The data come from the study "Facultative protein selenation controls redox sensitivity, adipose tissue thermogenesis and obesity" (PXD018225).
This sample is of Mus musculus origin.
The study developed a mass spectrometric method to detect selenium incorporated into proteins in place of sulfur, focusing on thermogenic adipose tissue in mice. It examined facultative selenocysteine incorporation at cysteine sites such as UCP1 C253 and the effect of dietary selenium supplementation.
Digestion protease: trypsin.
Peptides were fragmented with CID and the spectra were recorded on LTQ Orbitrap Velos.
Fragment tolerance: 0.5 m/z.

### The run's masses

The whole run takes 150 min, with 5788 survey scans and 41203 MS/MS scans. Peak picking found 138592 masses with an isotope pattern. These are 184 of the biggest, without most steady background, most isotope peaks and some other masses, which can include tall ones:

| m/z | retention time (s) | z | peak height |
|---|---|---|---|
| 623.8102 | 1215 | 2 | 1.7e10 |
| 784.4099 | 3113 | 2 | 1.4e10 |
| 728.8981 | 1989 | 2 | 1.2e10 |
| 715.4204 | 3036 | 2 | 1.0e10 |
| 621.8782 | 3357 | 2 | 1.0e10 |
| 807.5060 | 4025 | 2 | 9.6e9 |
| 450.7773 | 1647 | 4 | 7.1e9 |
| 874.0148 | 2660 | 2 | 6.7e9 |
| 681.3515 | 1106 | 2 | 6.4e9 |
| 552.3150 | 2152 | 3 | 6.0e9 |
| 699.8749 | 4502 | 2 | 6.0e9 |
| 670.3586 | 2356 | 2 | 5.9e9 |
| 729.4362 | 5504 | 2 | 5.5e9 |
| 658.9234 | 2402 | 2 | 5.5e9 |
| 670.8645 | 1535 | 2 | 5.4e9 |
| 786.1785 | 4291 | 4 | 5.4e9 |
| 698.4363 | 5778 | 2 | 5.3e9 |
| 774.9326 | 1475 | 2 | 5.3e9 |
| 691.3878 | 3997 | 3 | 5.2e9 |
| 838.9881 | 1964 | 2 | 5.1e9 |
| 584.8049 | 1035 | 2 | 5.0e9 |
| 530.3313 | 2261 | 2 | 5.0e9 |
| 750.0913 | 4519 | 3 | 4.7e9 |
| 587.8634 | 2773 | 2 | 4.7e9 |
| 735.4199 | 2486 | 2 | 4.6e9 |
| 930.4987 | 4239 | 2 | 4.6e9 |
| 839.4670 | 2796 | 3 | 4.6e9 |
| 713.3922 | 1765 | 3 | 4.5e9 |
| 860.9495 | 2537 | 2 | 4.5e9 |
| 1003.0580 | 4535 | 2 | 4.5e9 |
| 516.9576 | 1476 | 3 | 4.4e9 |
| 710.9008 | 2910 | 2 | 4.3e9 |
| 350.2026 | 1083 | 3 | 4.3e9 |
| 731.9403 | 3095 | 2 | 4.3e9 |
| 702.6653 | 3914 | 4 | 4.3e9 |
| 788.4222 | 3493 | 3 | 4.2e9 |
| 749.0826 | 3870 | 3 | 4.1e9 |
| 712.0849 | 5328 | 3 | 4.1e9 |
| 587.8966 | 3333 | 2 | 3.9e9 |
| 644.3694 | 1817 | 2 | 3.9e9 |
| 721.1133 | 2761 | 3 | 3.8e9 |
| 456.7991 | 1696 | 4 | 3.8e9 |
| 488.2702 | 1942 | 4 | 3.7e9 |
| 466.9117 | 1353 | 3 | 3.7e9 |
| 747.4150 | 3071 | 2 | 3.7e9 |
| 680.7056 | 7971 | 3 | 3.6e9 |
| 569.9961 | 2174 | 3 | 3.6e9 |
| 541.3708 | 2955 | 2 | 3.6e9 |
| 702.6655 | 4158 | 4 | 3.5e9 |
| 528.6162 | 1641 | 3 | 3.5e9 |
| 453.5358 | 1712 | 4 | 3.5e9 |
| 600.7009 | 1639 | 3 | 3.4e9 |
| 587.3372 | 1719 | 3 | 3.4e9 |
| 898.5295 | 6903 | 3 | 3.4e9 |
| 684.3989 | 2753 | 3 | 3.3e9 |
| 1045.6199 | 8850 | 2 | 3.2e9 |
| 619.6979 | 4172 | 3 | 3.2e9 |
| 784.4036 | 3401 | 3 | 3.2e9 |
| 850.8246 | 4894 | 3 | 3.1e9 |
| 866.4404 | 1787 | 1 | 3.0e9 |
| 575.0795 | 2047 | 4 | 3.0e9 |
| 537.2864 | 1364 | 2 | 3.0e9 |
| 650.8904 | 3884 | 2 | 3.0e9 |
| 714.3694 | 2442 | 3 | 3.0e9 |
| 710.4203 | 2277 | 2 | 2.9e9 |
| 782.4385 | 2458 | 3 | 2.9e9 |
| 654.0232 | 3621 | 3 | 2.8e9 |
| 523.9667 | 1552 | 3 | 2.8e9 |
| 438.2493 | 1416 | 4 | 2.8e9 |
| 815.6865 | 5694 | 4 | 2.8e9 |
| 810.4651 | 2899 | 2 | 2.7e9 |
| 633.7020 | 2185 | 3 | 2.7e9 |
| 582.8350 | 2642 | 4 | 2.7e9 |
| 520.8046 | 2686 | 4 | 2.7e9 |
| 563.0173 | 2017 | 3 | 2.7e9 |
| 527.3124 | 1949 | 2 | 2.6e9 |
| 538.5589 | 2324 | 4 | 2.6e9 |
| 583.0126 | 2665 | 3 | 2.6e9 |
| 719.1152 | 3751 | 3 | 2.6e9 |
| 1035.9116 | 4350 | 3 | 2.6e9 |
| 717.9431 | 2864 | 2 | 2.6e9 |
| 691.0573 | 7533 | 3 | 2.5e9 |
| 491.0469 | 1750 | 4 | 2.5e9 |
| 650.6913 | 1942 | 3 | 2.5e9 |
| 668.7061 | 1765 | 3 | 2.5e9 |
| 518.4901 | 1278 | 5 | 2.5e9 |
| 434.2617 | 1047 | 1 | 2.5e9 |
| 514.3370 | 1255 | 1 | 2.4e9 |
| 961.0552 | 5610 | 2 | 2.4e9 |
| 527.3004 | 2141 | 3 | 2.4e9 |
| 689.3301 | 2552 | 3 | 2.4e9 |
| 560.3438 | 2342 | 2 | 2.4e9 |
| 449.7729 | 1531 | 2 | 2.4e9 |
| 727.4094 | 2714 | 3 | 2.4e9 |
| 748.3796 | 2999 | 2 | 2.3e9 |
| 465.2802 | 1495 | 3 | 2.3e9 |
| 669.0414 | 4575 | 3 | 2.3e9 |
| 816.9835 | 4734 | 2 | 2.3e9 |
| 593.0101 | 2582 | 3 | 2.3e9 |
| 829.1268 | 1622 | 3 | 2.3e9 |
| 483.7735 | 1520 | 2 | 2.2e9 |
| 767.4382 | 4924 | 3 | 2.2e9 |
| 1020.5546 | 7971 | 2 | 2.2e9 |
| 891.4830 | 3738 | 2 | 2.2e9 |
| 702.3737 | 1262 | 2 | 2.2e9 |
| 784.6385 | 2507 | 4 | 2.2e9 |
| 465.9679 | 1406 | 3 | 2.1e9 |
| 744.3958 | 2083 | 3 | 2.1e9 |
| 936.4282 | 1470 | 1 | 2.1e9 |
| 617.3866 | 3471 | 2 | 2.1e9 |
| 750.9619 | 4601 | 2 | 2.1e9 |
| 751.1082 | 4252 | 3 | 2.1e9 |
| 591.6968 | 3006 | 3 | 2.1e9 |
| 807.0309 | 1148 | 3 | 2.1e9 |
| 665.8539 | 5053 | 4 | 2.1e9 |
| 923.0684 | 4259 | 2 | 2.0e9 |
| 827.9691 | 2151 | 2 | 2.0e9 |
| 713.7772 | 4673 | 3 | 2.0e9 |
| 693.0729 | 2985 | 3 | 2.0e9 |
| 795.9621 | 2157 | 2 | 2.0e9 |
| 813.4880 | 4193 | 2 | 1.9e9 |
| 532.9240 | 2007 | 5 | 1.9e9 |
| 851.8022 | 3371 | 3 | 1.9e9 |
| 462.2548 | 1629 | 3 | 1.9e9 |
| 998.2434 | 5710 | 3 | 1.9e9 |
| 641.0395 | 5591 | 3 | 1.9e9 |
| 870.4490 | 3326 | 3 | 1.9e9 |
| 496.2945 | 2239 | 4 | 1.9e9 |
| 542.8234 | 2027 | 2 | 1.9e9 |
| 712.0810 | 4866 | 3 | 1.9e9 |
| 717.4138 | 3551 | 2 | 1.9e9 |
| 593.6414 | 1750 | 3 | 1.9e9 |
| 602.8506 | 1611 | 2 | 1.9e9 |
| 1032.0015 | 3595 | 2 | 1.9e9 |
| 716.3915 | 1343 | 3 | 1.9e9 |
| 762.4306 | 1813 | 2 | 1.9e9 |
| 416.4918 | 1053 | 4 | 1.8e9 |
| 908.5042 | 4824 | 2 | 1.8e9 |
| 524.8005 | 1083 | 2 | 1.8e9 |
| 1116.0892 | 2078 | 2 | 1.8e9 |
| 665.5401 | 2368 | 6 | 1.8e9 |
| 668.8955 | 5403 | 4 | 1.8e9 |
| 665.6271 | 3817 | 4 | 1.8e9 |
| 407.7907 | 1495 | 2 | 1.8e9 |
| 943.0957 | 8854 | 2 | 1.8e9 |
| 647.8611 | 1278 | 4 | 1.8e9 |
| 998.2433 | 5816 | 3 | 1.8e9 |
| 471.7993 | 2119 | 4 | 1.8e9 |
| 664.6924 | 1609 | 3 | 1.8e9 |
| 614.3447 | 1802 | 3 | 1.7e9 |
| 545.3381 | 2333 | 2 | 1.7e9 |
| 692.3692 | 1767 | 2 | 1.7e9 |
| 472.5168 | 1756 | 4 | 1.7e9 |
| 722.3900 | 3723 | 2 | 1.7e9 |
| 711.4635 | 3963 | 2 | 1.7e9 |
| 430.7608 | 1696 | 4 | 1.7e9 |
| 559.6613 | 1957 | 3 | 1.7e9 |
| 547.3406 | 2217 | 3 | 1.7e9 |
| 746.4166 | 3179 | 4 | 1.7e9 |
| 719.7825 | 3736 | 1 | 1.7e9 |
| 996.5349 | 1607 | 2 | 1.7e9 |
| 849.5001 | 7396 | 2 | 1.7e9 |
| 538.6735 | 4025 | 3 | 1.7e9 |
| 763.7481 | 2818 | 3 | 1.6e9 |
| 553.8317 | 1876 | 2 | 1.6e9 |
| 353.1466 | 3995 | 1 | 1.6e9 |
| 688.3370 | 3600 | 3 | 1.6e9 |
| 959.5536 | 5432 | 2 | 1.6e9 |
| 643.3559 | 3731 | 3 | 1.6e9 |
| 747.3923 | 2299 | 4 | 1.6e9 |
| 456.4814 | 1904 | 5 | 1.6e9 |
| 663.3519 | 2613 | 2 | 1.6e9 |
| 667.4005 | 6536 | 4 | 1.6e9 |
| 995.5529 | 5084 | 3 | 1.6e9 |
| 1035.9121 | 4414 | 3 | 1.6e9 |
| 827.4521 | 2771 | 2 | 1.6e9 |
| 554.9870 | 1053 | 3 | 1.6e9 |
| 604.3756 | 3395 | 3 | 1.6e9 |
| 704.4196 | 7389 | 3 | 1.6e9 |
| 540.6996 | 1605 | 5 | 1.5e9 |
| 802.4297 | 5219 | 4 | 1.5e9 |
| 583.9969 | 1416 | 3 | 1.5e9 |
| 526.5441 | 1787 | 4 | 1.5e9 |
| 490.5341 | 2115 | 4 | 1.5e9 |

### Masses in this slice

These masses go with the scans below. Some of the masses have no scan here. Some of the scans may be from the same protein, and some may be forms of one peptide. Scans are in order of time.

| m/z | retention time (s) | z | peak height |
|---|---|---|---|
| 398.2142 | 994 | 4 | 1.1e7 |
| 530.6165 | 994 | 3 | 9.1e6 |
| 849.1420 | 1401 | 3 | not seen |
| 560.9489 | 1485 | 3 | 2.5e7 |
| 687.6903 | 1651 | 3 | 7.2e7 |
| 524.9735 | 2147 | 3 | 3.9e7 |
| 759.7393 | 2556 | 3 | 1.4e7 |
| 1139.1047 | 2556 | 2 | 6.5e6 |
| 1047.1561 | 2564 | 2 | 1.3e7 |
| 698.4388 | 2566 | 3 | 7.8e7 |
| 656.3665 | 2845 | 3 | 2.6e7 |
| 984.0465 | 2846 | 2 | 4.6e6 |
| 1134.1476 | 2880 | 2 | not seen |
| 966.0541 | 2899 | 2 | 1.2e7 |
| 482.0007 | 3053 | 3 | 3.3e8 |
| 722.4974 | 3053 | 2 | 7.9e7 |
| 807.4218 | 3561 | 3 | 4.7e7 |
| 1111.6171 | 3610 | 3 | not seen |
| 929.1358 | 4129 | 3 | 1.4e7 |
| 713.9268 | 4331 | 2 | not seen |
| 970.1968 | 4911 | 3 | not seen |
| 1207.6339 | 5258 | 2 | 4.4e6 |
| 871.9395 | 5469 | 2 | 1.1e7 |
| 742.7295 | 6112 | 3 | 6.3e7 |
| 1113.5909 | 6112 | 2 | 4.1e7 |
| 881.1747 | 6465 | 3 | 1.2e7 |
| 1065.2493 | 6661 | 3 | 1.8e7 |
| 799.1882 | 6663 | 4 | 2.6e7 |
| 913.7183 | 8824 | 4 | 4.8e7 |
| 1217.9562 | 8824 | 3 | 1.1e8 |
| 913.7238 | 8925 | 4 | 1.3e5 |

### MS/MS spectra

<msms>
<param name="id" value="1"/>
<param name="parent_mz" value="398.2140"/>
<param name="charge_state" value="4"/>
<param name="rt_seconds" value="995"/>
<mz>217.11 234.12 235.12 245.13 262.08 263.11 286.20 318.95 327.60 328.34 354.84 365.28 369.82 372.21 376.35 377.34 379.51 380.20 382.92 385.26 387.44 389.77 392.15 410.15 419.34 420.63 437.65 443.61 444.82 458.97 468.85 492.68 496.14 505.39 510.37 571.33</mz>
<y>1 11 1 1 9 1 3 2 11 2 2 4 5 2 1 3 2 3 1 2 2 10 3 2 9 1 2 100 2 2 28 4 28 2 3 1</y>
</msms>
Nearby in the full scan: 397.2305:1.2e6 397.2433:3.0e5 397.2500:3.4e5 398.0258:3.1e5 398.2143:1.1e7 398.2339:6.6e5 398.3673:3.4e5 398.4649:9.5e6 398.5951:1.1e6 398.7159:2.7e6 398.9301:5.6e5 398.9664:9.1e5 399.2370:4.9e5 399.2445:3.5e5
Rank 1: [TMT6plex]-NFYVEHPEVAR
Reliability: strong
Protein: Probable ATP-dependent RNA helicase DDX17 (Ddx17, Q501J6)
Labelled peaks: 468.85 (y8++) | 419.34 (y7++) | 286.20 (y5++) | 510.37 (b6++)

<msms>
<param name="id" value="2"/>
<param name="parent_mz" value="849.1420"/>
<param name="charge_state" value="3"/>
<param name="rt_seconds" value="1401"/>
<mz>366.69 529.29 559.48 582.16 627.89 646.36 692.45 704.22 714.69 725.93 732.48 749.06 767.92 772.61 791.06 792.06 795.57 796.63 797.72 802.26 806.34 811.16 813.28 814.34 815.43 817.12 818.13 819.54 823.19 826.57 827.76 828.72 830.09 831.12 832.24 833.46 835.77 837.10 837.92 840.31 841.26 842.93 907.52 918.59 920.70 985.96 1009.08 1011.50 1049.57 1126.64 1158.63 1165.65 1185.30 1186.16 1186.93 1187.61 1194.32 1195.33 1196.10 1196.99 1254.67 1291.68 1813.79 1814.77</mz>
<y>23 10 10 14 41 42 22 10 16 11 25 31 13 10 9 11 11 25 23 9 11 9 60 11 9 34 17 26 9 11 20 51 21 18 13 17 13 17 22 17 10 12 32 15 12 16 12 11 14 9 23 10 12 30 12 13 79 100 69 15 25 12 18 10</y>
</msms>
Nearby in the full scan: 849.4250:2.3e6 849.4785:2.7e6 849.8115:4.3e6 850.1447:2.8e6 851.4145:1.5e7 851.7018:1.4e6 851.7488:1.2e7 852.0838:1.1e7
Rank 1: [TMT6plex]-AK[TMT6plex]HSEQDELMADISK[TMT6plex]R
Reliability: very strong
Protein: Melanoma inhibitory activity protein 2 (Mia2, Q91ZV0)
Labelled peaks: 646.36 (y9++) | 627.89 (b7++) | 907.52 (b12++) | 749.06 (b9++) | 1186.16 (b15++) | 1254.67 (b7+) | 732.48 (y4+) | 366.69 (y4++) | 692.45 (b8++) | 1813.79 (b12+) | 918.59 (y6+) | 582.16 (y8++) | 1049.57 (y7+) | 767.92 (y11++) | 1291.68 (y9+) | 1011.50 (b5+) | 795.57 (b3+) | 1814.77 (b12+ iso1) | 704.22 (y10++)

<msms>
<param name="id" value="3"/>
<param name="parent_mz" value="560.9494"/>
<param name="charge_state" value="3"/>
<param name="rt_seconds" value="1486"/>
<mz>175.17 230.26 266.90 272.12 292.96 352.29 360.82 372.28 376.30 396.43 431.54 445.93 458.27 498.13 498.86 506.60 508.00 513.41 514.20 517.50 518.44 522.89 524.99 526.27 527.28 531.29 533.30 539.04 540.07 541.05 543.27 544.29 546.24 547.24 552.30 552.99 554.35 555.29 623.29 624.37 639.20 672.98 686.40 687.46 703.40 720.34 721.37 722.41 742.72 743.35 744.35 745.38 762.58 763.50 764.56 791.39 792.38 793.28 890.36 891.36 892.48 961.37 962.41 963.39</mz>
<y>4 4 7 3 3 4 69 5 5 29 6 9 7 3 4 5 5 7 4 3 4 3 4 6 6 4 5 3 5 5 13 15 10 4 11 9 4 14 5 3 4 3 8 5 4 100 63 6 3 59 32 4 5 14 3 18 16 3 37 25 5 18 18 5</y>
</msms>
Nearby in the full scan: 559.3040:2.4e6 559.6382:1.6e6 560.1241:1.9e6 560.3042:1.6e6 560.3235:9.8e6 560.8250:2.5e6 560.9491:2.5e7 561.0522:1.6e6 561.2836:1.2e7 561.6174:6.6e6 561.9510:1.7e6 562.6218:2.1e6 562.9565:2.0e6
Rank 1: [TMT6plex]-EVC[Nethylmaleimide]GFAPYERR
Reliability: strong
Protein: Large ribosomal subunit protein eL36 (Rpl36, P47964)
Labelled peaks: 720.34 (y5+) | 360.82 (y5++) | 743.35 (b4+) | 890.36 (b5+) | 744.35 (b4+ iso1) | 396.43 (y6++) | 891.36 (b5+ iso1) | 961.37 (b6+) | 791.39 (y6+) | 555.29 (parent-H2O+++) | 445.93 (b5++) | 686.40 (b3+) | 458.27 (b2+) | 623.29 (y4+) | 175.17 (y1+)

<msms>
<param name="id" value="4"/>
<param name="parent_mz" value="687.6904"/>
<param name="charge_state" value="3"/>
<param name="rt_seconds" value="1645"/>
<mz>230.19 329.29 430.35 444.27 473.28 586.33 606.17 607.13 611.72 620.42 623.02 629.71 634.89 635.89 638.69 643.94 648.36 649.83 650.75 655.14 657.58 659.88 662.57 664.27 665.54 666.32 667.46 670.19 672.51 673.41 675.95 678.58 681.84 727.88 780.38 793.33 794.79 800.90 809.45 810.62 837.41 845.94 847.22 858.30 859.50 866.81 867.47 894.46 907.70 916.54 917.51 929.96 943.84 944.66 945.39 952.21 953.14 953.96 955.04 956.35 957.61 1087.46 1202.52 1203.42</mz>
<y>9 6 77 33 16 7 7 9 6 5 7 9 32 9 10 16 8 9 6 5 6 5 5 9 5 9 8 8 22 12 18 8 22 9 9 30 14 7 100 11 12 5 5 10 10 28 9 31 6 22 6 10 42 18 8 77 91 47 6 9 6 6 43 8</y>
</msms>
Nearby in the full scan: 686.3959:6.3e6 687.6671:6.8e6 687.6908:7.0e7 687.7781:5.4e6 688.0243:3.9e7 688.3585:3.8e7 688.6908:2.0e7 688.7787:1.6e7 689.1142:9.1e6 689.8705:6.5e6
Rank 1: [TMT6plex]-VDYGEYMDK[TMT6plex]NNVR
Reliability: very strong
Protein: Single-stranded DNA-binding protein, mitochondrial (Ssbp1, Q9CYR0)
Labelled peaks: 809.45 (y11++) | 430.35 (y5++) | 1202.52 (b8+) | 943.84 (b12++) | 444.27 (b2+) | 634.89 (y8++) | 894.46 (b11++) | 793.33 (b5+) | 866.81 (y12++) | 681.84 (parent-H2O+++) | 837.41 (b10++) | 859.50 (y5+) | 727.88 (y10++) | 607.13 (b3+) | 664.27 (b4+) | 780.38 (b9++) | 956.35 (b6+) | 1203.42 (b8+ iso1) | 329.29 (b1+) | 1087.46 (b7+) | 957.61 (y6-NH3+)

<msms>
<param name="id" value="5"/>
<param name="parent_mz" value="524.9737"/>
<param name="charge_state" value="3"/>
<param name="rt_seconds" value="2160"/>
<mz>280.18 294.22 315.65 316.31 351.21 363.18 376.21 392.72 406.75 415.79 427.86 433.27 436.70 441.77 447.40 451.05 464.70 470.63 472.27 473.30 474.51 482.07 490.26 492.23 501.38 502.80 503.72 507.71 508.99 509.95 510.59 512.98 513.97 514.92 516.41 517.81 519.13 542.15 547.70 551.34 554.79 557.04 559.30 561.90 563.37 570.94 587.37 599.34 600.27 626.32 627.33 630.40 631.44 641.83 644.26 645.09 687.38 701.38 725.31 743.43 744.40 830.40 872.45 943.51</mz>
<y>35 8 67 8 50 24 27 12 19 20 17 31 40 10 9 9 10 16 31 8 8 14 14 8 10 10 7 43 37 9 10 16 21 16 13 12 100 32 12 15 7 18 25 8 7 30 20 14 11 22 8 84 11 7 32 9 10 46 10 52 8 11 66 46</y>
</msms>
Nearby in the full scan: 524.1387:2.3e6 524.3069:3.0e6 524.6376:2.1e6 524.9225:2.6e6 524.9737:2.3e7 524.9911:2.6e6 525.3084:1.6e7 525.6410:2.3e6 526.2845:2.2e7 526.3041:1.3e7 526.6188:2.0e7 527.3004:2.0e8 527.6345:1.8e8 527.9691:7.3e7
Rank 1: [TMT6plex]-IDVSVEAAS[Dehydrated]GGK[TMT6plex]
Reliability: strong
Protein: Dihydrolipoyl dehydrogenase, mitochondrial (Dld, O08749)
Labelled peaks: 519.13 (parent-H2O+++) | 630.40 (y5+) | 315.65 (y5++) | 872.45 (b6+) | 743.43 (b5+) | 351.21 (y6++) | 943.51 (b7+) | 701.38 (y6+) | 507.71 (b8++) | 436.70 (b6++) | 508.99 (y9++) | 280.18 (y4++) | 644.26 (b4+) | 542.15 (b9++) | 472.27 (b7++ or y3-H2O+) | 433.27 (y2+) | 570.94 (b10++) | 376.21 (y1+) | 559.30 (y4+) | 626.32 (b4-H2O+) | 415.79 (y7++) | 427.86 (b6-H2O++) | 599.34 (b11++) | 490.26 (y3+) | 631.44 (y5+ iso1) | 830.40 (y7+) | 645.09 (b4+ iso1) | 627.33 (b4-H2O+ iso1) | 561.90 (b10-H2O++) | 744.40 (b5+ iso1)

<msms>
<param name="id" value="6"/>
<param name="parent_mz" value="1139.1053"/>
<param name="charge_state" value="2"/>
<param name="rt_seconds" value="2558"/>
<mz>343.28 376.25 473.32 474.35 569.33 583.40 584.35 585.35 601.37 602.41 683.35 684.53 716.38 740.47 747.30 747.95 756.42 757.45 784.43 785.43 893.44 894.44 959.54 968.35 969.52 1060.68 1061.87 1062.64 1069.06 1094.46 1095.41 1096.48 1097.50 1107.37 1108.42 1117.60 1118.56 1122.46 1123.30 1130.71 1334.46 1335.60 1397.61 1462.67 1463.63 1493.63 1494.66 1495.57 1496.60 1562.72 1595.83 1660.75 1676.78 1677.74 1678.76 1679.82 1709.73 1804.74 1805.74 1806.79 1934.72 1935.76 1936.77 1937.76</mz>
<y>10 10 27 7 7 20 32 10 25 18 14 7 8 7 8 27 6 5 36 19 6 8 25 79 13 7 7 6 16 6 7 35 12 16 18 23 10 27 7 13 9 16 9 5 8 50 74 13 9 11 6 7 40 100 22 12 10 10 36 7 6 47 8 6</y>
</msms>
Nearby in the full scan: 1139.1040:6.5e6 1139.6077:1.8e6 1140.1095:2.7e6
Rank 1: [TMT6plex]-LPENTPPC[Nethylmaleimide]QQVDQPK[TMT6plex]
Reliability: very strong
Protein: mRNA cap guanine-N(7) methyltransferase (Rnmt, Q9D0L8)
Labelled peaks: 968.35 (y14++) | 1493.63 (y10+) | 1676.78 (b12+) | 784.43 (b5+) | 584.35 (y3-NH3+) | 473.32 (y2+) | 601.37 (y3+) | 583.40 (y3-H2O+) | 785.43 (b5+ iso1) | 683.35 (b4+) | 343.28 (b1+) | 1804.74 (b13+) | 376.25 (y1+) | 585.35 (y3-NH3+ iso1) | 716.38 (y4+) | 747.30 (y10++) | 474.35 (y2+ iso1) | 569.33 (b3+) | 684.53 (b4+ iso1) | 756.42 (a5+) | 1462.67 (b10+)

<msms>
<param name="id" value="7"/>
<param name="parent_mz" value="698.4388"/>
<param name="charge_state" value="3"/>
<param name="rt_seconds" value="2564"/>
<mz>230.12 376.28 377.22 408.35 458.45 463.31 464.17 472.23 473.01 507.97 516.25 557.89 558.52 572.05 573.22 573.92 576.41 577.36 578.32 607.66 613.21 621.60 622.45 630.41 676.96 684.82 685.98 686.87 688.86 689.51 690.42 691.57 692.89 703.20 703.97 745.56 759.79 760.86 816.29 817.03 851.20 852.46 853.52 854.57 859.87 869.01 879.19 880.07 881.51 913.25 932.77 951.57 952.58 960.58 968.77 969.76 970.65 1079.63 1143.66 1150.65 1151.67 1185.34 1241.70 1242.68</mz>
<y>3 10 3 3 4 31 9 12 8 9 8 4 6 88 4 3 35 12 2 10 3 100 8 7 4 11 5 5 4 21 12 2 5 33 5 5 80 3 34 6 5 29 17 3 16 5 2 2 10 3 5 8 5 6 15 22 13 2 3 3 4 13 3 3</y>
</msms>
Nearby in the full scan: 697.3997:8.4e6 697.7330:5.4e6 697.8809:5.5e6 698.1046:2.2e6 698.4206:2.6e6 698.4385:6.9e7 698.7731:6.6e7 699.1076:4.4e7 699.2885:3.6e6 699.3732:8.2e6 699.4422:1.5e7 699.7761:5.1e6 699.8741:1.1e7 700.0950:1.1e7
Rank 1: [TMT6plex]-QK[TMT6plex]VEAQVYILSK[TMT6plex]
Reliability: very strong
Protein: Elongation factor Tu, mitochondrial (Tufm, Q8BFR5)
Labelled peaks: 621.60 (b7++) | 572.05 (b6++) | 759.79 (b9++) | 576.41 (y3+) | 816.29 (b10++) | 703.20 (b8++) | 463.31 (y2+) | 852.46 (y5+) | 689.51 (y4+) | 853.52 (y5+ iso1) | 859.87 (b11++ or y11-H2O++) | 472.23 (b4++) | 577.36 (y3+ iso1) | 690.42 (y4+ iso1) | 376.28 (y1+) | 507.97 (b5++) | 464.17 (y2+ iso1) | 951.57 (y6+) | 952.58 (y6+ iso1) | 377.22 (y1+ iso1) | 1241.70 (b7+) | 1242.68 (b7+ iso1) | 1150.65 (y8+) | 1079.63 (y7+)

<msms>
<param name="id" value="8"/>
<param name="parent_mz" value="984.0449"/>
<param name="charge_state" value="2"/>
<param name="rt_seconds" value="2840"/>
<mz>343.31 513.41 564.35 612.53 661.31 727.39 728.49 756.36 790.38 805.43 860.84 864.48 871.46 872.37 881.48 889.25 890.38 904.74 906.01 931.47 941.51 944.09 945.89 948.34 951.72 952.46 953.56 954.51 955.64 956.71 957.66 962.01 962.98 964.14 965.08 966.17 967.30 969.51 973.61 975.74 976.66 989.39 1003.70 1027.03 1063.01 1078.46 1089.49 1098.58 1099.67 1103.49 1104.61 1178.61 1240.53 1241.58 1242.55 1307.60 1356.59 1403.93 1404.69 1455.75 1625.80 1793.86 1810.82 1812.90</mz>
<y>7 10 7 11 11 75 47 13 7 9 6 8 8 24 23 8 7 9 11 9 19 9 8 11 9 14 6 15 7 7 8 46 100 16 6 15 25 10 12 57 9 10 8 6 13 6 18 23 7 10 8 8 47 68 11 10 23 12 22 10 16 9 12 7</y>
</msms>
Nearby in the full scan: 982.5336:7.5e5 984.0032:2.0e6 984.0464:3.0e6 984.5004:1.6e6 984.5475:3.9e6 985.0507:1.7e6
Rank 1: [TMT6plex]-LGLVDHDVVETSNLAR
Reliability: very strong
Protein: Adenylyltransferase and sulfurtransferase MOCS3 (Mocs3, A2BDX3)
Labelled peaks: 727.39 (b5+) | 1240.53 (y11+) | 872.37 (y8-NH3+) | 661.31 (y6+) | 612.53 (b4+) | 513.41 (b3+) | 1103.49 (y10+) | 951.72 (a7+) | 864.48 (b6+) | 889.25 (y8+) | 871.46 (y8-H2O+) | 1104.61 (y10+ iso1) | 790.38 (y7+) | 343.31 (b1+) | 1078.46 (b8+)

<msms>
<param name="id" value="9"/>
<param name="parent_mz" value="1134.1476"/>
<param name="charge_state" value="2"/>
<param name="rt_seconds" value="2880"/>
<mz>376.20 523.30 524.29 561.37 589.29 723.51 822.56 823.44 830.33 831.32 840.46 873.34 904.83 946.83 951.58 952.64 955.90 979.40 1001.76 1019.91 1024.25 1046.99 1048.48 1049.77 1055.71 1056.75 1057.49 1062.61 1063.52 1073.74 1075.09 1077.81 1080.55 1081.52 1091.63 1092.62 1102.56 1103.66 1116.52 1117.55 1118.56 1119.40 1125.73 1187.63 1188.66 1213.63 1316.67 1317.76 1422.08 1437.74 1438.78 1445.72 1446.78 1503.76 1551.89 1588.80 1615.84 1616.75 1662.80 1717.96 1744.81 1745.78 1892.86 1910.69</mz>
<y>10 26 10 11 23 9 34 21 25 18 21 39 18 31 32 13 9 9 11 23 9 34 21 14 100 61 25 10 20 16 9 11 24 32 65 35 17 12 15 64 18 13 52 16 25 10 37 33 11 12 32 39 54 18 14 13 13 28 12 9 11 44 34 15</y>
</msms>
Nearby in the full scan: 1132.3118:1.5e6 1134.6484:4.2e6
Rank 1: [TMT6plex]-SE[Methyl]EQLK[TMT6plex]EEGIEFK[TMT6plex]
Reliability: weak
Other possibilities: [TMT6plex]-SEE[Methyl]QLK[TMT6plex]EEGIEFK[TMT6plex] - very weak
Protein: Dihydrolipoyl dehydrogenase, mitochondrial (Dld, O08749)
Labelled peaks for the first candidate: 1445.72 (b8+) | 1316.67 (b7+) | 822.56 (y5+) | 1317.76 (b7+ iso1) | 951.58 (y6+) | 523.30 (y2+) | 830.33 (b5+) | 1080.55 (y7+) | 589.29 (b3+) | 840.46 (y10++) | 823.44 (y5+ iso1) | 1063.52 (y7-NH3+) | 1187.63 (b6+) | 1615.84 (b10+) | 952.64 (y6+ iso1) | 1437.74 (y8+) | 561.37 (a3+) | 1744.81 (b11+) | 376.20 (y1+) | 524.29 (y2+ iso1) | 1062.61 (y7-H2O+) | 723.51 (b8++)

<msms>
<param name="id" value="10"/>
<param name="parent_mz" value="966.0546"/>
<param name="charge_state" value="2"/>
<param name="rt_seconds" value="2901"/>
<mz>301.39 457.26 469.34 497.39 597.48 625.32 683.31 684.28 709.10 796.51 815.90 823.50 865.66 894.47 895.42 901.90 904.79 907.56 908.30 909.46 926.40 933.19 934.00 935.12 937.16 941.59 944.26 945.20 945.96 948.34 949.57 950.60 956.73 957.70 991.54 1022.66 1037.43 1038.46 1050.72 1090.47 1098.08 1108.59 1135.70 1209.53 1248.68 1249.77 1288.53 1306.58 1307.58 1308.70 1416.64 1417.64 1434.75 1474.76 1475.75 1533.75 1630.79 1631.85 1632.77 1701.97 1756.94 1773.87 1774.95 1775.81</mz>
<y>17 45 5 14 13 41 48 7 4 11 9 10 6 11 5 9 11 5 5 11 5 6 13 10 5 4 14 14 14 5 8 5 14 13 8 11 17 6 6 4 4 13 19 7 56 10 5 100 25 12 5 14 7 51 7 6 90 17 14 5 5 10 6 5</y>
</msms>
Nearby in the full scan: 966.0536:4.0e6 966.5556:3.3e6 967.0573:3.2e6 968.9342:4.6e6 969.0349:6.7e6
Rank 1: [TMT6plex]-APVQPTAGALLPEPGQR
Reliability: very strong
Protein: Homeobox protein Hox-B4 (Hoxb4, P10284)
Labelled peaks: 1306.58 (y13+) | 1630.79 (y16+) | 1248.68 (b11+) | 1474.76 (b13+) | 683.31 (y6+) | 457.26 (y4+) | 625.32 (b4+) | 1307.58 (y13+ iso1) | 1135.70 (b10+) | 1631.85 (y16+ iso1) | 301.39 (b1+) | 1037.43 (y10+) | 497.39 (b3+) | 1417.64 (y14-NH3+) | 1108.59 (y11+) | 597.48 (a4+) | 909.46 (y8+) | 1022.66 (b9+) | 796.51 (y7+) | 894.47 (b7+) | 823.50 (b6+) | 1249.77 (b11+ iso1) | 815.90 (y16++) | 684.28 (y6+ iso1) | 1209.53 (y12+) | 1475.75 (b13+ iso1) | 1434.75 (y14+) | 1533.75 (y15+) | 1038.46 (y10+ iso1) | 1288.53 (y13-H2O+) | 1416.64 (y14-H2O+) | 469.34 (a3+) | 1756.94 (b16+) | 895.42 (b7+ iso1) | 1090.47 (y11-H2O+)

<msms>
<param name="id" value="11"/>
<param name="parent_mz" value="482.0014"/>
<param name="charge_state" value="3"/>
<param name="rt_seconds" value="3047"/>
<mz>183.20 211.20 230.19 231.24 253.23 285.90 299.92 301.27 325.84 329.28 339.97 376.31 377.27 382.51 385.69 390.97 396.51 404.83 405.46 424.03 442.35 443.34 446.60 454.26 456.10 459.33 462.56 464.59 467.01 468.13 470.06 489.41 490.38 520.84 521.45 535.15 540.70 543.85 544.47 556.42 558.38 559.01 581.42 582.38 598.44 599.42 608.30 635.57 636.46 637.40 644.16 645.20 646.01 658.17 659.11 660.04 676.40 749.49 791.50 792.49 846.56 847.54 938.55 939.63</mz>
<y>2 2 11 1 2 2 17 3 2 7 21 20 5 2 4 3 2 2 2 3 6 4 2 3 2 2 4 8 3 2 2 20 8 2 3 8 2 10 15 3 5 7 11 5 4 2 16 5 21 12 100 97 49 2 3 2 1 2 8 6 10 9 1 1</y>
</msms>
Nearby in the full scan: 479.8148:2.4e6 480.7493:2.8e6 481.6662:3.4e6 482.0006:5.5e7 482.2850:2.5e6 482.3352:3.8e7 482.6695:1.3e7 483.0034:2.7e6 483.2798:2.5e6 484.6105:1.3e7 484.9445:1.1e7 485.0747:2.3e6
Rank 1: [TMT6plex]-VIRPLFLK[TMT6plex]
Reliability: very strong
Protein: Receptor expression-enhancing protein 6 (Reep6, Q9JM62)
Labelled peaks: 636.46 (y3+) | 376.31 (y1+) | 489.41 (y2+) | 299.92 (b3++) | 581.42 (b3-NH3+) | 846.56 (y5+) | 490.38 (y2+ iso1) | 329.28 (b1+) | 442.35 (b2+) | 558.38 (y7++) | 582.38 (b3-NH3+ iso1) | 377.27 (y1+ iso1) | 598.44 (b3+) | 424.03 (y5++) | 301.27 (a1+)

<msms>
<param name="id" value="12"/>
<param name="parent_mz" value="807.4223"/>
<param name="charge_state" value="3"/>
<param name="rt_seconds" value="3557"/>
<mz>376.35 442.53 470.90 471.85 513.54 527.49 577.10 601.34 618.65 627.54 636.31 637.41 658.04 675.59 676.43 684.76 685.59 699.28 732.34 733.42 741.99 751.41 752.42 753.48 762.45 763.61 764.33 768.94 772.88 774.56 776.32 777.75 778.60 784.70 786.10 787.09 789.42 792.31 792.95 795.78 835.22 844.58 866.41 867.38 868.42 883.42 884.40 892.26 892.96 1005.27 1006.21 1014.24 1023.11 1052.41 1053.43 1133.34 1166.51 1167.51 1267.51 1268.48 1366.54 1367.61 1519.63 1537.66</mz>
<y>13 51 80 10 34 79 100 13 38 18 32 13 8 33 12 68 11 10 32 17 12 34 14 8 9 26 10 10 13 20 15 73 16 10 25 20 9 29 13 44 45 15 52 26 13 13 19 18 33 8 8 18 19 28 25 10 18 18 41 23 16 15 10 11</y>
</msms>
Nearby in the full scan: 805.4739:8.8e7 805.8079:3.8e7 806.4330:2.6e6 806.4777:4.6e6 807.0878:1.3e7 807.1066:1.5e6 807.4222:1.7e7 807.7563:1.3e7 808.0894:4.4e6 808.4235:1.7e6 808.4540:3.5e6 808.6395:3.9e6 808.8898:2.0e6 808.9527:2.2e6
Rank 1: [TMT6plex]-YPIEHGIITNWDDMEK[TMT6plex] as its M+1 isotope
Reliability: strong
Labelled peaks: 577.10 (b8++) | 777.75 (b11++) | 684.76 (b10++) | 866.41 (y5+) | 835.22 (b12++) | 1267.51 (y8+) | 751.41 (y4+) | 636.31 (y3+) | 732.34 (b4+) | 1052.41 (y6+) | 867.38 (y5+ iso1) | 1268.48 (y8+ iso1) | 1014.24 (y15++) | 1166.51 (y7+) | 892.26 (b13++) | 627.54 (b9++) | 733.42 (b4+ iso1) | 776.32 (y11++) | 844.58 (y12++) | 752.42 (y4+ iso1) | 883.42 (b13-H2O++) | 637.41 (y3+ iso1) | 376.35 (y1+ or y4++)

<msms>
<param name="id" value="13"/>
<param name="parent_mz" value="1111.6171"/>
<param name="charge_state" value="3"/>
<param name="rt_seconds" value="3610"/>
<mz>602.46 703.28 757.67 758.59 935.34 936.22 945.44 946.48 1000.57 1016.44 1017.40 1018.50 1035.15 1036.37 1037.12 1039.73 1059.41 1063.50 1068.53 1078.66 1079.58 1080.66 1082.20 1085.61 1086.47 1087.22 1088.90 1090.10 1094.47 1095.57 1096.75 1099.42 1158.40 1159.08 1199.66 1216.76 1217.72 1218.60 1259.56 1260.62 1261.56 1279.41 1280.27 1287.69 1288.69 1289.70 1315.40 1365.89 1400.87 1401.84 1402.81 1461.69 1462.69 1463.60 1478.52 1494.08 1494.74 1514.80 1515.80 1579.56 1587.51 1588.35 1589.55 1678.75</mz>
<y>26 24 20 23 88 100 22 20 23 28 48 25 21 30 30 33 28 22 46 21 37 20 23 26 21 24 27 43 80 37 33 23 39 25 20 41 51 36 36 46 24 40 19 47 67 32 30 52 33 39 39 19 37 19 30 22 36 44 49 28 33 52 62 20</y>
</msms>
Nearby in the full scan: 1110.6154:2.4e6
Rank 1: unknown

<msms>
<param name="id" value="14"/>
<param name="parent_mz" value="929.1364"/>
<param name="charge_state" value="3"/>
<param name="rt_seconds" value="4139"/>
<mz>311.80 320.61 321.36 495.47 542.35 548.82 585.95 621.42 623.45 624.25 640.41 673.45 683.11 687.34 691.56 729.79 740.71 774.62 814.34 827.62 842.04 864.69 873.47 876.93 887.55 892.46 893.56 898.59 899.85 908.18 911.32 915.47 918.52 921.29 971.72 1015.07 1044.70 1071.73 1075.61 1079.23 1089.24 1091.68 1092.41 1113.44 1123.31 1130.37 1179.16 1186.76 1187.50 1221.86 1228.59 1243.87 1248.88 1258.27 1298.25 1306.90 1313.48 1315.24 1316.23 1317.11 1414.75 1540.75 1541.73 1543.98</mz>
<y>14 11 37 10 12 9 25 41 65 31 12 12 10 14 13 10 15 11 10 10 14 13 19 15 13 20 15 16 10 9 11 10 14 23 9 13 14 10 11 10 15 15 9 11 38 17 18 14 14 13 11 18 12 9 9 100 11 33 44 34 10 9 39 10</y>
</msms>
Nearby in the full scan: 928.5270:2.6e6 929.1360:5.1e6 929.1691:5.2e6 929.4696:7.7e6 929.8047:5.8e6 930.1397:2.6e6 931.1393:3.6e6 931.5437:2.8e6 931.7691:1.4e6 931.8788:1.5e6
Rank 1: [TMT6plex]-ALQSGQC[Nethylmaleimide]AGAALDVFTEEPPRDR
Reliability: strong
Protein: D-3-phosphoglycerate dehydrogenase (Phgdh, Q61753)
Labelled peaks: 623.45 (y10++) | 621.42 (b10++) | 898.59 (y7+) | 1186.76 (y21++) | 1248.88 (b21++) | 542.35 (b3+) | 640.41 (y5+) | 1228.59 (y10-NH3+) | 814.34 (b6+) | 1079.23 (y19++) | 1540.75 (b13+)

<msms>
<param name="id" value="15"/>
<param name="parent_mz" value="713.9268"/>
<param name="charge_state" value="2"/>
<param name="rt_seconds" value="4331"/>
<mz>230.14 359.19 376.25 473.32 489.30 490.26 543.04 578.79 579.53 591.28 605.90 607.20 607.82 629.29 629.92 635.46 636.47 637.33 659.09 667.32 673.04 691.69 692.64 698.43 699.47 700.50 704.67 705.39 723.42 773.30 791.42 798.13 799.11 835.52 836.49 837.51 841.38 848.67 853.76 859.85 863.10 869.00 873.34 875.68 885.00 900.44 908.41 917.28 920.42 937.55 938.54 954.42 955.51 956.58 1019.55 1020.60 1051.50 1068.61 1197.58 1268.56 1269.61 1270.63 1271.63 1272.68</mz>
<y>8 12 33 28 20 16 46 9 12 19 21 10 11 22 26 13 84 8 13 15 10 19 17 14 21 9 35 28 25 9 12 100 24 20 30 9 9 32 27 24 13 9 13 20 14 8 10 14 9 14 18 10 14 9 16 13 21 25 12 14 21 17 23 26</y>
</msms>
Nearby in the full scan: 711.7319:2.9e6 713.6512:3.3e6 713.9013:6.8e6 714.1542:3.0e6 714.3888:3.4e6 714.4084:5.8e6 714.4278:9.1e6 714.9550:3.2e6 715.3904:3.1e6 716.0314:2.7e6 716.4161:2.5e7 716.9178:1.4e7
Rank 1: [TMT6plex]-EMTLSFLK[TMT6plex]
Reliability: very strong
Protein: Divergent protein kinase domain 1B (Dipk1b, Q99ML4)
Labelled peaks: 636.47 (y3+) | 704.67 (parent-H2O++) | 376.25 (y1+) | 836.49 (y5+) | 723.42 (y4+) | 1068.61 (y7+) | 1051.50 (b7+) | 489.30 (y2+) | 591.28 (b3+) | 938.54 (b6+) | 490.26 (b2+) | 937.55 (y6+) | 791.42 (b5+) | 359.19 (b1+) | 837.51 (y5+ iso1) | 773.30 (b5-H2O+) | 920.42 (b6-H2O+) | 637.33 (y3+ iso1)

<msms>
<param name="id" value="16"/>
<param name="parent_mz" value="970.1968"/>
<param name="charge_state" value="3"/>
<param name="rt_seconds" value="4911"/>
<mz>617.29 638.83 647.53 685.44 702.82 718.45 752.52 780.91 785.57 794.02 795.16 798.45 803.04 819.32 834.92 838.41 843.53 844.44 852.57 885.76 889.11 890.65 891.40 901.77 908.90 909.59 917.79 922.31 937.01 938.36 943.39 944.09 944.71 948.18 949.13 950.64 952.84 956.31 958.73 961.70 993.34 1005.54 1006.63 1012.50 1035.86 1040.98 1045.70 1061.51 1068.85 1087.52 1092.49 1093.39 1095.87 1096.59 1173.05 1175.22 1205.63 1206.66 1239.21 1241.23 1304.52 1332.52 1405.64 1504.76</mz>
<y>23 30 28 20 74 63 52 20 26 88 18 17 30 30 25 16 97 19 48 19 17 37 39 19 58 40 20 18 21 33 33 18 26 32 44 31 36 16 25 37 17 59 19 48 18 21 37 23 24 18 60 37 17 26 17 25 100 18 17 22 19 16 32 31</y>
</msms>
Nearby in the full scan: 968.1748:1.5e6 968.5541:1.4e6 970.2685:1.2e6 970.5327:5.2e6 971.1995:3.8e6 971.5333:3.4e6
Rank 1: [TMT6plex]-ELVNLINNHQVTVISGETGC[Nethylmaleimide]GK[TMT6plex]
Reliability: very strong
Protein: ATP-dependent DNA/RNA helicase DHX36 (Dhx36, Q8VHK9)
Labelled peaks: 1205.63 (y9+) | 718.45 (y4+) | 1092.49 (y8+) | 1005.54 (y7+) | 908.90 (b14++) | 752.52 (b11++) | 852.57 (b13++) | 1093.39 (y8+ iso1) | 1045.70 (b17++) | 952.84 (b15++) | 1405.64 (y11+) | 1504.76 (y12+) | 819.32 (y5+) | 803.04 (b12++) | 638.83 (b9++) | 1096.59 (b18++) | 685.44 (b4+) | 885.76 (y14++) | 1304.52 (y10+) | 1006.63 (y7+ iso1) | 1206.66 (y9+ iso1) | 798.45 (b5+)

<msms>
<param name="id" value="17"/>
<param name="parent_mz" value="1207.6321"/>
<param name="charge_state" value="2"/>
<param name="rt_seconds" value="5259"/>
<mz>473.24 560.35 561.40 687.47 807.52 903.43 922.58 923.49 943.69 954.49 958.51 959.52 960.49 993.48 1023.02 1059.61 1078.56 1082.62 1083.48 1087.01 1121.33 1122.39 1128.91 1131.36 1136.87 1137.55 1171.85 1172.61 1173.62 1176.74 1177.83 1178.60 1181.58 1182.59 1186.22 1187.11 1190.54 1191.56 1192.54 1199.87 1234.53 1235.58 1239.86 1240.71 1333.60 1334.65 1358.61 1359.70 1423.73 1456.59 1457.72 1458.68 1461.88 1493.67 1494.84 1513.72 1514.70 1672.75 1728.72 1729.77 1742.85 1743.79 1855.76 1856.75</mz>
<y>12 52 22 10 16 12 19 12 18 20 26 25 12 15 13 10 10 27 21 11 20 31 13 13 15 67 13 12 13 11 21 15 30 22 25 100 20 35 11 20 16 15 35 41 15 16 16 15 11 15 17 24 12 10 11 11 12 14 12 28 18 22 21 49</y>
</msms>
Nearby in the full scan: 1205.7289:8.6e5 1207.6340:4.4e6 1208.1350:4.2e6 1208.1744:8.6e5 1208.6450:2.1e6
Rank 1: [TMT6plex]-NETLGGTC[Nethylmaleimide]LNVGC[Nethylmaleimide]IPSK[TMT6plex]
Reliability: strong
Protein: Dihydrolipoyl dehydrogenase, mitochondrial (Dld, O08749)
Labelled peaks: 560.35 (y3+) | 958.51 (y6+) | 561.40 (y3+ iso1) | 807.52 (y11++) | 1456.59 (b11+) | 1171.85 (y8+) | 1514.70 (b12+ iso1) | 473.24 (b2+) | 1494.84 (y10-H2O+) | 1513.72 (b12+) | 687.47 (b4+)

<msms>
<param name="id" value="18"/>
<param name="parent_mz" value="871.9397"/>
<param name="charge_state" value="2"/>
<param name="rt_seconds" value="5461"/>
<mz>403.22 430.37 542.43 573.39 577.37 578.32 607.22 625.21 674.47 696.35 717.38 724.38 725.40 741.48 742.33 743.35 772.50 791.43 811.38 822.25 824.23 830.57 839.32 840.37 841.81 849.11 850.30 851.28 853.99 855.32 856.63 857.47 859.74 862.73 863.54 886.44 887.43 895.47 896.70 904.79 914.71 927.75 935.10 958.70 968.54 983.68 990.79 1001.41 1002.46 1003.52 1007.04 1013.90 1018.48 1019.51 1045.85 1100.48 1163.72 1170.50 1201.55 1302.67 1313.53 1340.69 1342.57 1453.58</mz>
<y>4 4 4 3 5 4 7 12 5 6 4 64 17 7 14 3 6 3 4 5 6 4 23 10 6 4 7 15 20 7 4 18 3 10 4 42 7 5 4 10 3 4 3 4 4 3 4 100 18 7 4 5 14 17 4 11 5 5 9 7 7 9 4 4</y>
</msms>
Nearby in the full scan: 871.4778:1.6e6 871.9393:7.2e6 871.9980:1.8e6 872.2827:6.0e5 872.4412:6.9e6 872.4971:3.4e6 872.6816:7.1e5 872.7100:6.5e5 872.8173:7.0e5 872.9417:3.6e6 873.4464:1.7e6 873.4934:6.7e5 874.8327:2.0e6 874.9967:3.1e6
Rank 1: C[Nethylmaleimide]VLTTVDPDTGIIDR
Reliability: very strong
Protein: Mitochondrial amidoxime reducing component 2 (Mtarc2, Q922Q1)
Labelled peaks: 1001.41 (y9+) | 724.38 (b6-H2O+) | 886.44 (y8+) | 839.32 (b7-H2O+) | 1002.46 (y9+ iso1) | 857.47 (b7+) | 725.40 (b6-H2O+ iso1) | 742.33 (b6+) | 625.21 (b5-H2O+) | 1100.48 (y10+) | 840.37 (b7-H2O+ iso1) | 862.73 (parent-H2O++) | 1340.69 (b12+) | 1201.55 (y11+) | 887.43 (y8+ iso1) | 1302.67 (y12+) | 1170.50 (b10+) | 674.47 (y6+) | 403.22 (y3+) | 1453.58 (b13+) | 743.35 (b6+ iso1) | 573.39 (y5+)

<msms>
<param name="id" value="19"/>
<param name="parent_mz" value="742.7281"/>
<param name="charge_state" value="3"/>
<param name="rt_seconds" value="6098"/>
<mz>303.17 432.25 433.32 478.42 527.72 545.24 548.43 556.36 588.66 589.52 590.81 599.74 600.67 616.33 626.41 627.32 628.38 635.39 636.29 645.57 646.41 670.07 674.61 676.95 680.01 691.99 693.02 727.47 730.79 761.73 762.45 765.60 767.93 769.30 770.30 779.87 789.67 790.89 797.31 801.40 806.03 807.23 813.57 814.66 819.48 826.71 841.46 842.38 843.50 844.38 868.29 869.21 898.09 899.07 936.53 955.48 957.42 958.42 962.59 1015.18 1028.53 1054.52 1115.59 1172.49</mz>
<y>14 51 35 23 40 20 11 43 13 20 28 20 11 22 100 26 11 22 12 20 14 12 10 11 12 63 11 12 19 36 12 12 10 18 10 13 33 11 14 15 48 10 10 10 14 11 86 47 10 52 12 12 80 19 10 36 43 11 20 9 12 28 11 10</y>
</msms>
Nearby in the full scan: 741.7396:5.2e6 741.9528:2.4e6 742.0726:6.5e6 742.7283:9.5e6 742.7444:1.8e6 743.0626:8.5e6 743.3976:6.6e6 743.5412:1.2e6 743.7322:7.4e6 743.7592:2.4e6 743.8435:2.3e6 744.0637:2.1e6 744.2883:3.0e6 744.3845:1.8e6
Rank 1: [TMT6plex]-GEETPVIVGSALC[Nethylmaleimide]ALEQR
Reliability: very strong
Protein: Elongation factor Tu, mitochondrial (Tufm, Q8BFR5)
Labelled peaks: 626.41 (b11-H2O++) | 841.46 (y15++ or b14++) | 898.09 (b15++) | 691.99 (b12++) | 844.38 (y6+) | 432.25 (y3+) | 806.03 (b13++) | 957.42 (y7+) | 556.36 (b9++) | 955.48 (b7+) | 590.81 (b10-H2O++) | 1054.52 (b8+) | 616.33 (y5+) | 635.39 (b11++) | 962.59 (b16++) | 545.24 (y4+ or b3+) | 599.74 (b10++) | 303.17 (y2+) | 1028.53 (y8+) | 1115.59 (y9+) | 958.42 (y7+ iso1) | 1172.49 (y10+)

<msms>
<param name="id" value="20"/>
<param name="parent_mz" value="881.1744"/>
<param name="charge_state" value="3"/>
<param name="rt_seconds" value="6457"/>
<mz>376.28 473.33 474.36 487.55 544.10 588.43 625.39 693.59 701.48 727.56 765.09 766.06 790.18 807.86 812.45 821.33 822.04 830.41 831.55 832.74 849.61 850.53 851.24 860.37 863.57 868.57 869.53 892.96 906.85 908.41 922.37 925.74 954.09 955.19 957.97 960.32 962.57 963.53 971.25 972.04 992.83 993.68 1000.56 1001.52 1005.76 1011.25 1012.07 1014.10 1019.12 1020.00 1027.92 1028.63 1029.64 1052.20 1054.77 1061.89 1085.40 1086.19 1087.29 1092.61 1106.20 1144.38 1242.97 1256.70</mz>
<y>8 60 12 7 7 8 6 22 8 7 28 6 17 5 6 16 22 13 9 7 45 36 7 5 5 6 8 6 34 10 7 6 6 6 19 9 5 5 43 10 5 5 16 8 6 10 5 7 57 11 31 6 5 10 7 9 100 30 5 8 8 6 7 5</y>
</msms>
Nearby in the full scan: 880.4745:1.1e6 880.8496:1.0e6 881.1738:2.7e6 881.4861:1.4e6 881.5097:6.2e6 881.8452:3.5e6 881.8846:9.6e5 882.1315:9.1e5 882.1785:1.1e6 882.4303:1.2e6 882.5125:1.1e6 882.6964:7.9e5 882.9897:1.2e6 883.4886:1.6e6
Rank 1: [TMT6plex]-RPFTQNLGLEE[Methyl]LGIELDPK[TMT6plex]
Reliability: weak
Other possibilities: [TMT6plex]-RPFTQNLGLE[Methyl]ELGIELDPK[TMT6plex] - weak
Protein: Dihydrolipoyl dehydrogenase, mitochondrial (Dld, O08749)
Labelled peaks for the first candidate: 1085.40 (b17++) | 473.33 (y2+) | 849.61 (b13++) | 971.25 (b15++) | 906.85 (b14++) | 1027.92 (b16++) | 765.09 (b11++) | 693.59 (y10++ or b10++) | 1000.56 (y7+) | 821.33 (b12++) | 830.41 (y5+) | 474.36 (y2+ iso1) | 831.55 (y5+ iso1) | 1001.52 (y7+ iso1) | 376.28 (y1+) | 701.48 (y4+) | 588.43 (y3+)

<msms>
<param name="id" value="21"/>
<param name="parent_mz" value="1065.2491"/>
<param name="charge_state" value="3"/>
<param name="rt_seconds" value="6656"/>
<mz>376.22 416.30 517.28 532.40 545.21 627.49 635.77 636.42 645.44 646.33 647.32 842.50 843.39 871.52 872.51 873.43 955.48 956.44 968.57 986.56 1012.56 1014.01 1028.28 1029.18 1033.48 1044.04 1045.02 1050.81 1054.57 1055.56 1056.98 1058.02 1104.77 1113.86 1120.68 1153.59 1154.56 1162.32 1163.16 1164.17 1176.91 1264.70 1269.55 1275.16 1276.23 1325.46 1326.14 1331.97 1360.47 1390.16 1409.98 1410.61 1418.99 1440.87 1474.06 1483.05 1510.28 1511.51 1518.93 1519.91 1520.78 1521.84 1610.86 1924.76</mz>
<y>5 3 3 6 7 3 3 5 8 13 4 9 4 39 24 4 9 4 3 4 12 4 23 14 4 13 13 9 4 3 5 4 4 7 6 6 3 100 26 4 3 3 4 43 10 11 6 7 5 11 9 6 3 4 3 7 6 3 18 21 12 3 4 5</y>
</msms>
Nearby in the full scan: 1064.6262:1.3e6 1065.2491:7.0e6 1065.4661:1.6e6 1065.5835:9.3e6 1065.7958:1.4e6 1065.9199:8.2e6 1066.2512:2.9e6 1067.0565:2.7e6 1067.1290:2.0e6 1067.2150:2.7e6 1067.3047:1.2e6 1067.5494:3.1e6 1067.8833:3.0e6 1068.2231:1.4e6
Rank 1: [TMT6plex]-GEETPVIVGSALC[Nethylmaleimide]ALEQRDPELGVK[TMT6plex]
Reliability: very strong
Protein: Elongation factor Tu, mitochondrial (Tufm, Q8BFR5)
Labelled peaks: 1162.32 (b19++) | 1275.16 (b21++ or y21++) | 871.52 (y6+) | 872.51 (y6+ iso1) | 646.33 (b4+) | 1390.16 (y23++) | 1325.46 (y22++) | 955.48 (b7+) | 842.50 (b6+) | 1409.98 (b24++) | 645.44 (y4+) | 1331.97 (b22++) | 545.21 (b3+) | 532.40 (y3+) | 1360.47 (b23++) | 376.22 (y1+) | 956.44 (b7+ iso1) | 1269.55 (b11+) | 986.56 (y7+) | 1054.57 (b8+) | 647.32 (b4+ iso1) | 843.39 (b6+ iso1) | 1104.77 (b18++) | 1610.86 (b13+) | 416.30 (b2+) | 1176.91 (y19++) | 517.28 (a3+) | 968.57 (y7-H2O+) | 1055.56 (b8+ iso1) | 627.49 (y4-H2O+)

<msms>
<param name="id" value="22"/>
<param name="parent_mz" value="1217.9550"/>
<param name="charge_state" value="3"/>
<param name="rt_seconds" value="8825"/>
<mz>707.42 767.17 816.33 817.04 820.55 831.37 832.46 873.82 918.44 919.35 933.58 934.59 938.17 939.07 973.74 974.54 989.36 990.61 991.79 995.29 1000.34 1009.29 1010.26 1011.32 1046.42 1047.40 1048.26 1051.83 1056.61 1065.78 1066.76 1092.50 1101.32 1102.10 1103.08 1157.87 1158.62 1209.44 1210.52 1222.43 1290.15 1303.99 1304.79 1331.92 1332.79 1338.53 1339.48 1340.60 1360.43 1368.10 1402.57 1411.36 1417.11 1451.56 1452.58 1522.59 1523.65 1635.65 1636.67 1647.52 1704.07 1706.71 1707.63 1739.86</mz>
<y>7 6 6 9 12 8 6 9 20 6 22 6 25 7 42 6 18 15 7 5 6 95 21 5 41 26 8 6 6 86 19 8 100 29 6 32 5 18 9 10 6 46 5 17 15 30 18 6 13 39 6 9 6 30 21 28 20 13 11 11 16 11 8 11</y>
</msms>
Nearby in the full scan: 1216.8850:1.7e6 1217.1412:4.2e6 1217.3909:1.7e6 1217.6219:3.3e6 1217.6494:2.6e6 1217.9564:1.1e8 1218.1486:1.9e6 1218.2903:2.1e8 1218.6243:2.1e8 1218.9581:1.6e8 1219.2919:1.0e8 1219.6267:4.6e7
Rank 1: [TMT6plex]-VLGAHILGPGAGEMVNEAALALEYGASC[Nethylmaleimide]EDIAR
Reliability: very strong
Protein: Dihydrolipoyl dehydrogenase, mitochondrial (Dld, O08749)
Labelled peaks: 1101.32 (b21++) | 1009.29 (b19++) | 1065.78 (b20++) | 1303.99 (b24++) | 973.74 (b18++) | 1046.42 (y9+) | 1368.10 (b26++) | 1157.87 (b22++) | 1338.53 (y11+) | 1451.56 (y12+) | 1522.59 (y13+) | 1047.40 (y9+ iso1) | 938.17 (b17++) | 933.58 (b7+) | 1452.58 (y12+ iso1) | 918.44 (y7+) | 1523.65 (y13+ iso1) | 1339.48 (y11+ iso1) | 1209.44 (y10+) | 989.36 (y8+) | 1331.92 (y25++ or b25++) | 1704.07 (b31++) | 1635.65 (y14+) | 1360.43 (y26++) | 820.55 (b6+) | 1636.67 (y14+ iso1) | 1739.86 (b32++) | 1706.71 (y15+) | 1647.52 (b30++) | 1222.43 (b23++) | 1210.52 (y10+ iso1) | 1411.36 (b27++) | 873.82 (b16++) | 1707.63 (y15+ iso1) | 831.37 (y6+) | 707.42 (b5+) | 934.59 (b7+ iso1) | 816.33 (b15++) | 1056.61 (b20-H2O++) | 1417.11 (y27++) | 919.35 (y7+ iso1)

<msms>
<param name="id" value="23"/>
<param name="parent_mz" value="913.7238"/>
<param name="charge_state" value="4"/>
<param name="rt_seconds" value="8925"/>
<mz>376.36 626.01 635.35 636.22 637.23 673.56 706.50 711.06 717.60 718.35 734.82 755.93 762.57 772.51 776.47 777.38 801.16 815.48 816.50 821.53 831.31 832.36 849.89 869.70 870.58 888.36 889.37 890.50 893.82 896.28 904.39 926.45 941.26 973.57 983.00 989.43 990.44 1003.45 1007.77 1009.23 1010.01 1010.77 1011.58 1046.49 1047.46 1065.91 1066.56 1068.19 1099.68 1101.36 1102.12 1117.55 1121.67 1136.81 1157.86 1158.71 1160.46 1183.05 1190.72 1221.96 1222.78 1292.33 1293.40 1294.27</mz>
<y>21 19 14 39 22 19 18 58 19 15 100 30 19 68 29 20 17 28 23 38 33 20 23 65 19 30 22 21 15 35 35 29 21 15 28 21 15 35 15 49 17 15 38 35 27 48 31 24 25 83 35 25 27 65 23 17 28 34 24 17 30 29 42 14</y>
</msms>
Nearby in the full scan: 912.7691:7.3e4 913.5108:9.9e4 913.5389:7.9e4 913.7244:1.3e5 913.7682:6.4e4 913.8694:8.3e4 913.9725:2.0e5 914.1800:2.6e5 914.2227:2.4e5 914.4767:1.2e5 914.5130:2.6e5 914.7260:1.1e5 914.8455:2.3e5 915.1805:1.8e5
Same neutral mass as scan 22, at another charge, but 2 min later. Recurring here: scan 22's b18++, b19++, b20++, b21++, b22++, y6+, y8+ and y9+.
Rank 1: [TMT6plex]-VLGAHILGPGAGEMVNEAALALEYGASC[Nethylmaleimide]EDIAR
Reliability: strong
Protein: Dihydrolipoyl dehydrogenase, mitochondrial (Dld, O08749)
Labelled peaks: 1101.36 (b21++) | 1009.23 (b19++) | 1065.91 (b20++) | 1046.49 (y9+) | 831.31 (y6+) | 1047.46 (y9+ iso1) | 1190.72 (y21++) | 1157.86 (b22++) | 989.43 (y8+) | 832.36 (y6+ iso1) | 990.44 (y8+ iso1) | 973.57 (b18++)

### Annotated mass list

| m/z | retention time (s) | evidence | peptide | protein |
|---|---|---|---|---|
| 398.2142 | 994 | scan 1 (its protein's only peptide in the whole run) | [TMT6plex]-NFYVEHPEVAR | Ddx17 (rests on one peptide) |
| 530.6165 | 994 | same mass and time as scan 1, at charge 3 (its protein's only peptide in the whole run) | [TMT6plex]-NFYVEHPEVAR | Ddx17 (rests on one peptide) |
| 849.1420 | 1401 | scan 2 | [TMT6plex]-AK[TMT6plex]HSEQDELMADISK[TMT6plex]R | Mia2 |
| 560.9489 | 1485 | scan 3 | [TMT6plex]-EVC[Nethylmaleimide]GFAPYERR | Rpl36 |
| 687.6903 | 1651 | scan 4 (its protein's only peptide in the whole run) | [TMT6plex]-VDYGEYMDK[TMT6plex]NNVR | Ssbp1 (rests on one peptide) |
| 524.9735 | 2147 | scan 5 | [TMT6plex]-IDVSVEAAS[Dehydrated]GGK[TMT6plex] | Dld |
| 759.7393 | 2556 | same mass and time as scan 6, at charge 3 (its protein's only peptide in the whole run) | [TMT6plex]-LPENTPPC[Nethylmaleimide]QQVDQPK[TMT6plex] | Rnmt (rests on one peptide) |
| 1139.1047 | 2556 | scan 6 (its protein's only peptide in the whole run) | [TMT6plex]-LPENTPPC[Nethylmaleimide]QQVDQPK[TMT6plex] | Rnmt (rests on one peptide) |
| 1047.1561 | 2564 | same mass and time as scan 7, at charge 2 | [TMT6plex]-QK[TMT6plex]VEAQVYILSK[TMT6plex] | Tufm |
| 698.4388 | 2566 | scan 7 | [TMT6plex]-QK[TMT6plex]VEAQVYILSK[TMT6plex] | Tufm |
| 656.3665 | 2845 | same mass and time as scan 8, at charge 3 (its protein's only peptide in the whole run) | [TMT6plex]-LGLVDHDVVETSNLAR | Mocs3 (rests on one peptide) |
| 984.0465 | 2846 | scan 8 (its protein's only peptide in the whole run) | [TMT6plex]-LGLVDHDVVETSNLAR | Mocs3 (rests on one peptide) |
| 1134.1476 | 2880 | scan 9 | [TMT6plex]-SE[Methyl]EQLK[TMT6plex]EEGIEFK[TMT6plex] (site uncertain) | Dld |
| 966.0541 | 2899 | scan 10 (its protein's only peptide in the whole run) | [TMT6plex]-APVQPTAGALLPEPGQR | Hoxb4 (rests on one peptide) |
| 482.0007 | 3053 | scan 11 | [TMT6plex]-VIRPLFLK[TMT6plex] | Reep6 |
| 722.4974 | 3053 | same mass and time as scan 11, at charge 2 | [TMT6plex]-VIRPLFLK[TMT6plex] | Reep6 |
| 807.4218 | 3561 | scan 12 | [TMT6plex]-YPIEHGIITNWDDMEK[TMT6plex] as its M+1 isotope | - |
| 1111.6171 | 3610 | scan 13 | unknown | - |
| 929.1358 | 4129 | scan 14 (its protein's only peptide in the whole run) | [TMT6plex]-ALQSGQC[Nethylmaleimide]AGAALDVFTEEPPRDR | Phgdh (rests on one peptide) |
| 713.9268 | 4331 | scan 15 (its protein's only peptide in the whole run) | [TMT6plex]-EMTLSFLK[TMT6plex] | Dipk1b (rests on one peptide) |
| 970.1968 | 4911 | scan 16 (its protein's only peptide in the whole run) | [TMT6plex]-ELVNLINNHQVTVISGETGC[Nethylmaleimide]GK[TMT6plex] | Dhx36 (rests on one peptide) |
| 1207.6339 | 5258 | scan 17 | [TMT6plex]-NETLGGTC[Nethylmaleimide]LNVGC[Nethylmaleimide]IPSK[TMT6plex] | Dld |
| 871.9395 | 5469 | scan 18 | C[Nethylmaleimide]VLTTVDPDTGIIDR | Mtarc2 |
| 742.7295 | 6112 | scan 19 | [TMT6plex]-GEETPVIVGSALC[Nethylmaleimide]ALEQR | Tufm |
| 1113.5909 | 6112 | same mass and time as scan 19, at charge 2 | [TMT6plex]-GEETPVIVGSALC[Nethylmaleimide]ALEQR | Tufm |
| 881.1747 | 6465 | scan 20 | [TMT6plex]-RPFTQNLGLEE[Methyl]LGIELDPK[TMT6plex] (site uncertain) | Dld |
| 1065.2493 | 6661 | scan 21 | [TMT6plex]-GEETPVIVGSALC[Nethylmaleimide]ALEQRDPELGVK[TMT6plex] | Tufm |
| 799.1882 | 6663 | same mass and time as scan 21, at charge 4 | [TMT6plex]-GEETPVIVGSALC[Nethylmaleimide]ALEQRDPELGVK[TMT6plex] | Tufm |
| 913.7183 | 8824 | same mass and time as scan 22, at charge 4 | [TMT6plex]-VLGAHILGPGAGEMVNEAALALEYGASC[Nethylmaleimide]EDIAR | Dld |
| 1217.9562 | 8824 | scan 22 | [TMT6plex]-VLGAHILGPGAGEMVNEAALALEYGASC[Nethylmaleimide]EDIAR | Dld |
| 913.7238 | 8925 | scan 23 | [TMT6plex]-VLGAHILGPGAGEMVNEAALALEYGASC[Nethylmaleimide]EDIAR | Dld |

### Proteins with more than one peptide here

- Scans 5, 9, 17, 20, 22 and 23: 5 peptides of Dihydrolipoyl dehydrogenase, mitochondrial (Dld, O08749). These scans cover residues 73-89, 289-300, 316-334, 405-417 and 450-482 of its 509 residues.
- Scans 7, 19 and 21: 3 peptides of Elongation factor Tu, mitochondrial (Tufm, Q8BFR5). These scans cover residues 210-234 and 350-361 of its 452 residues.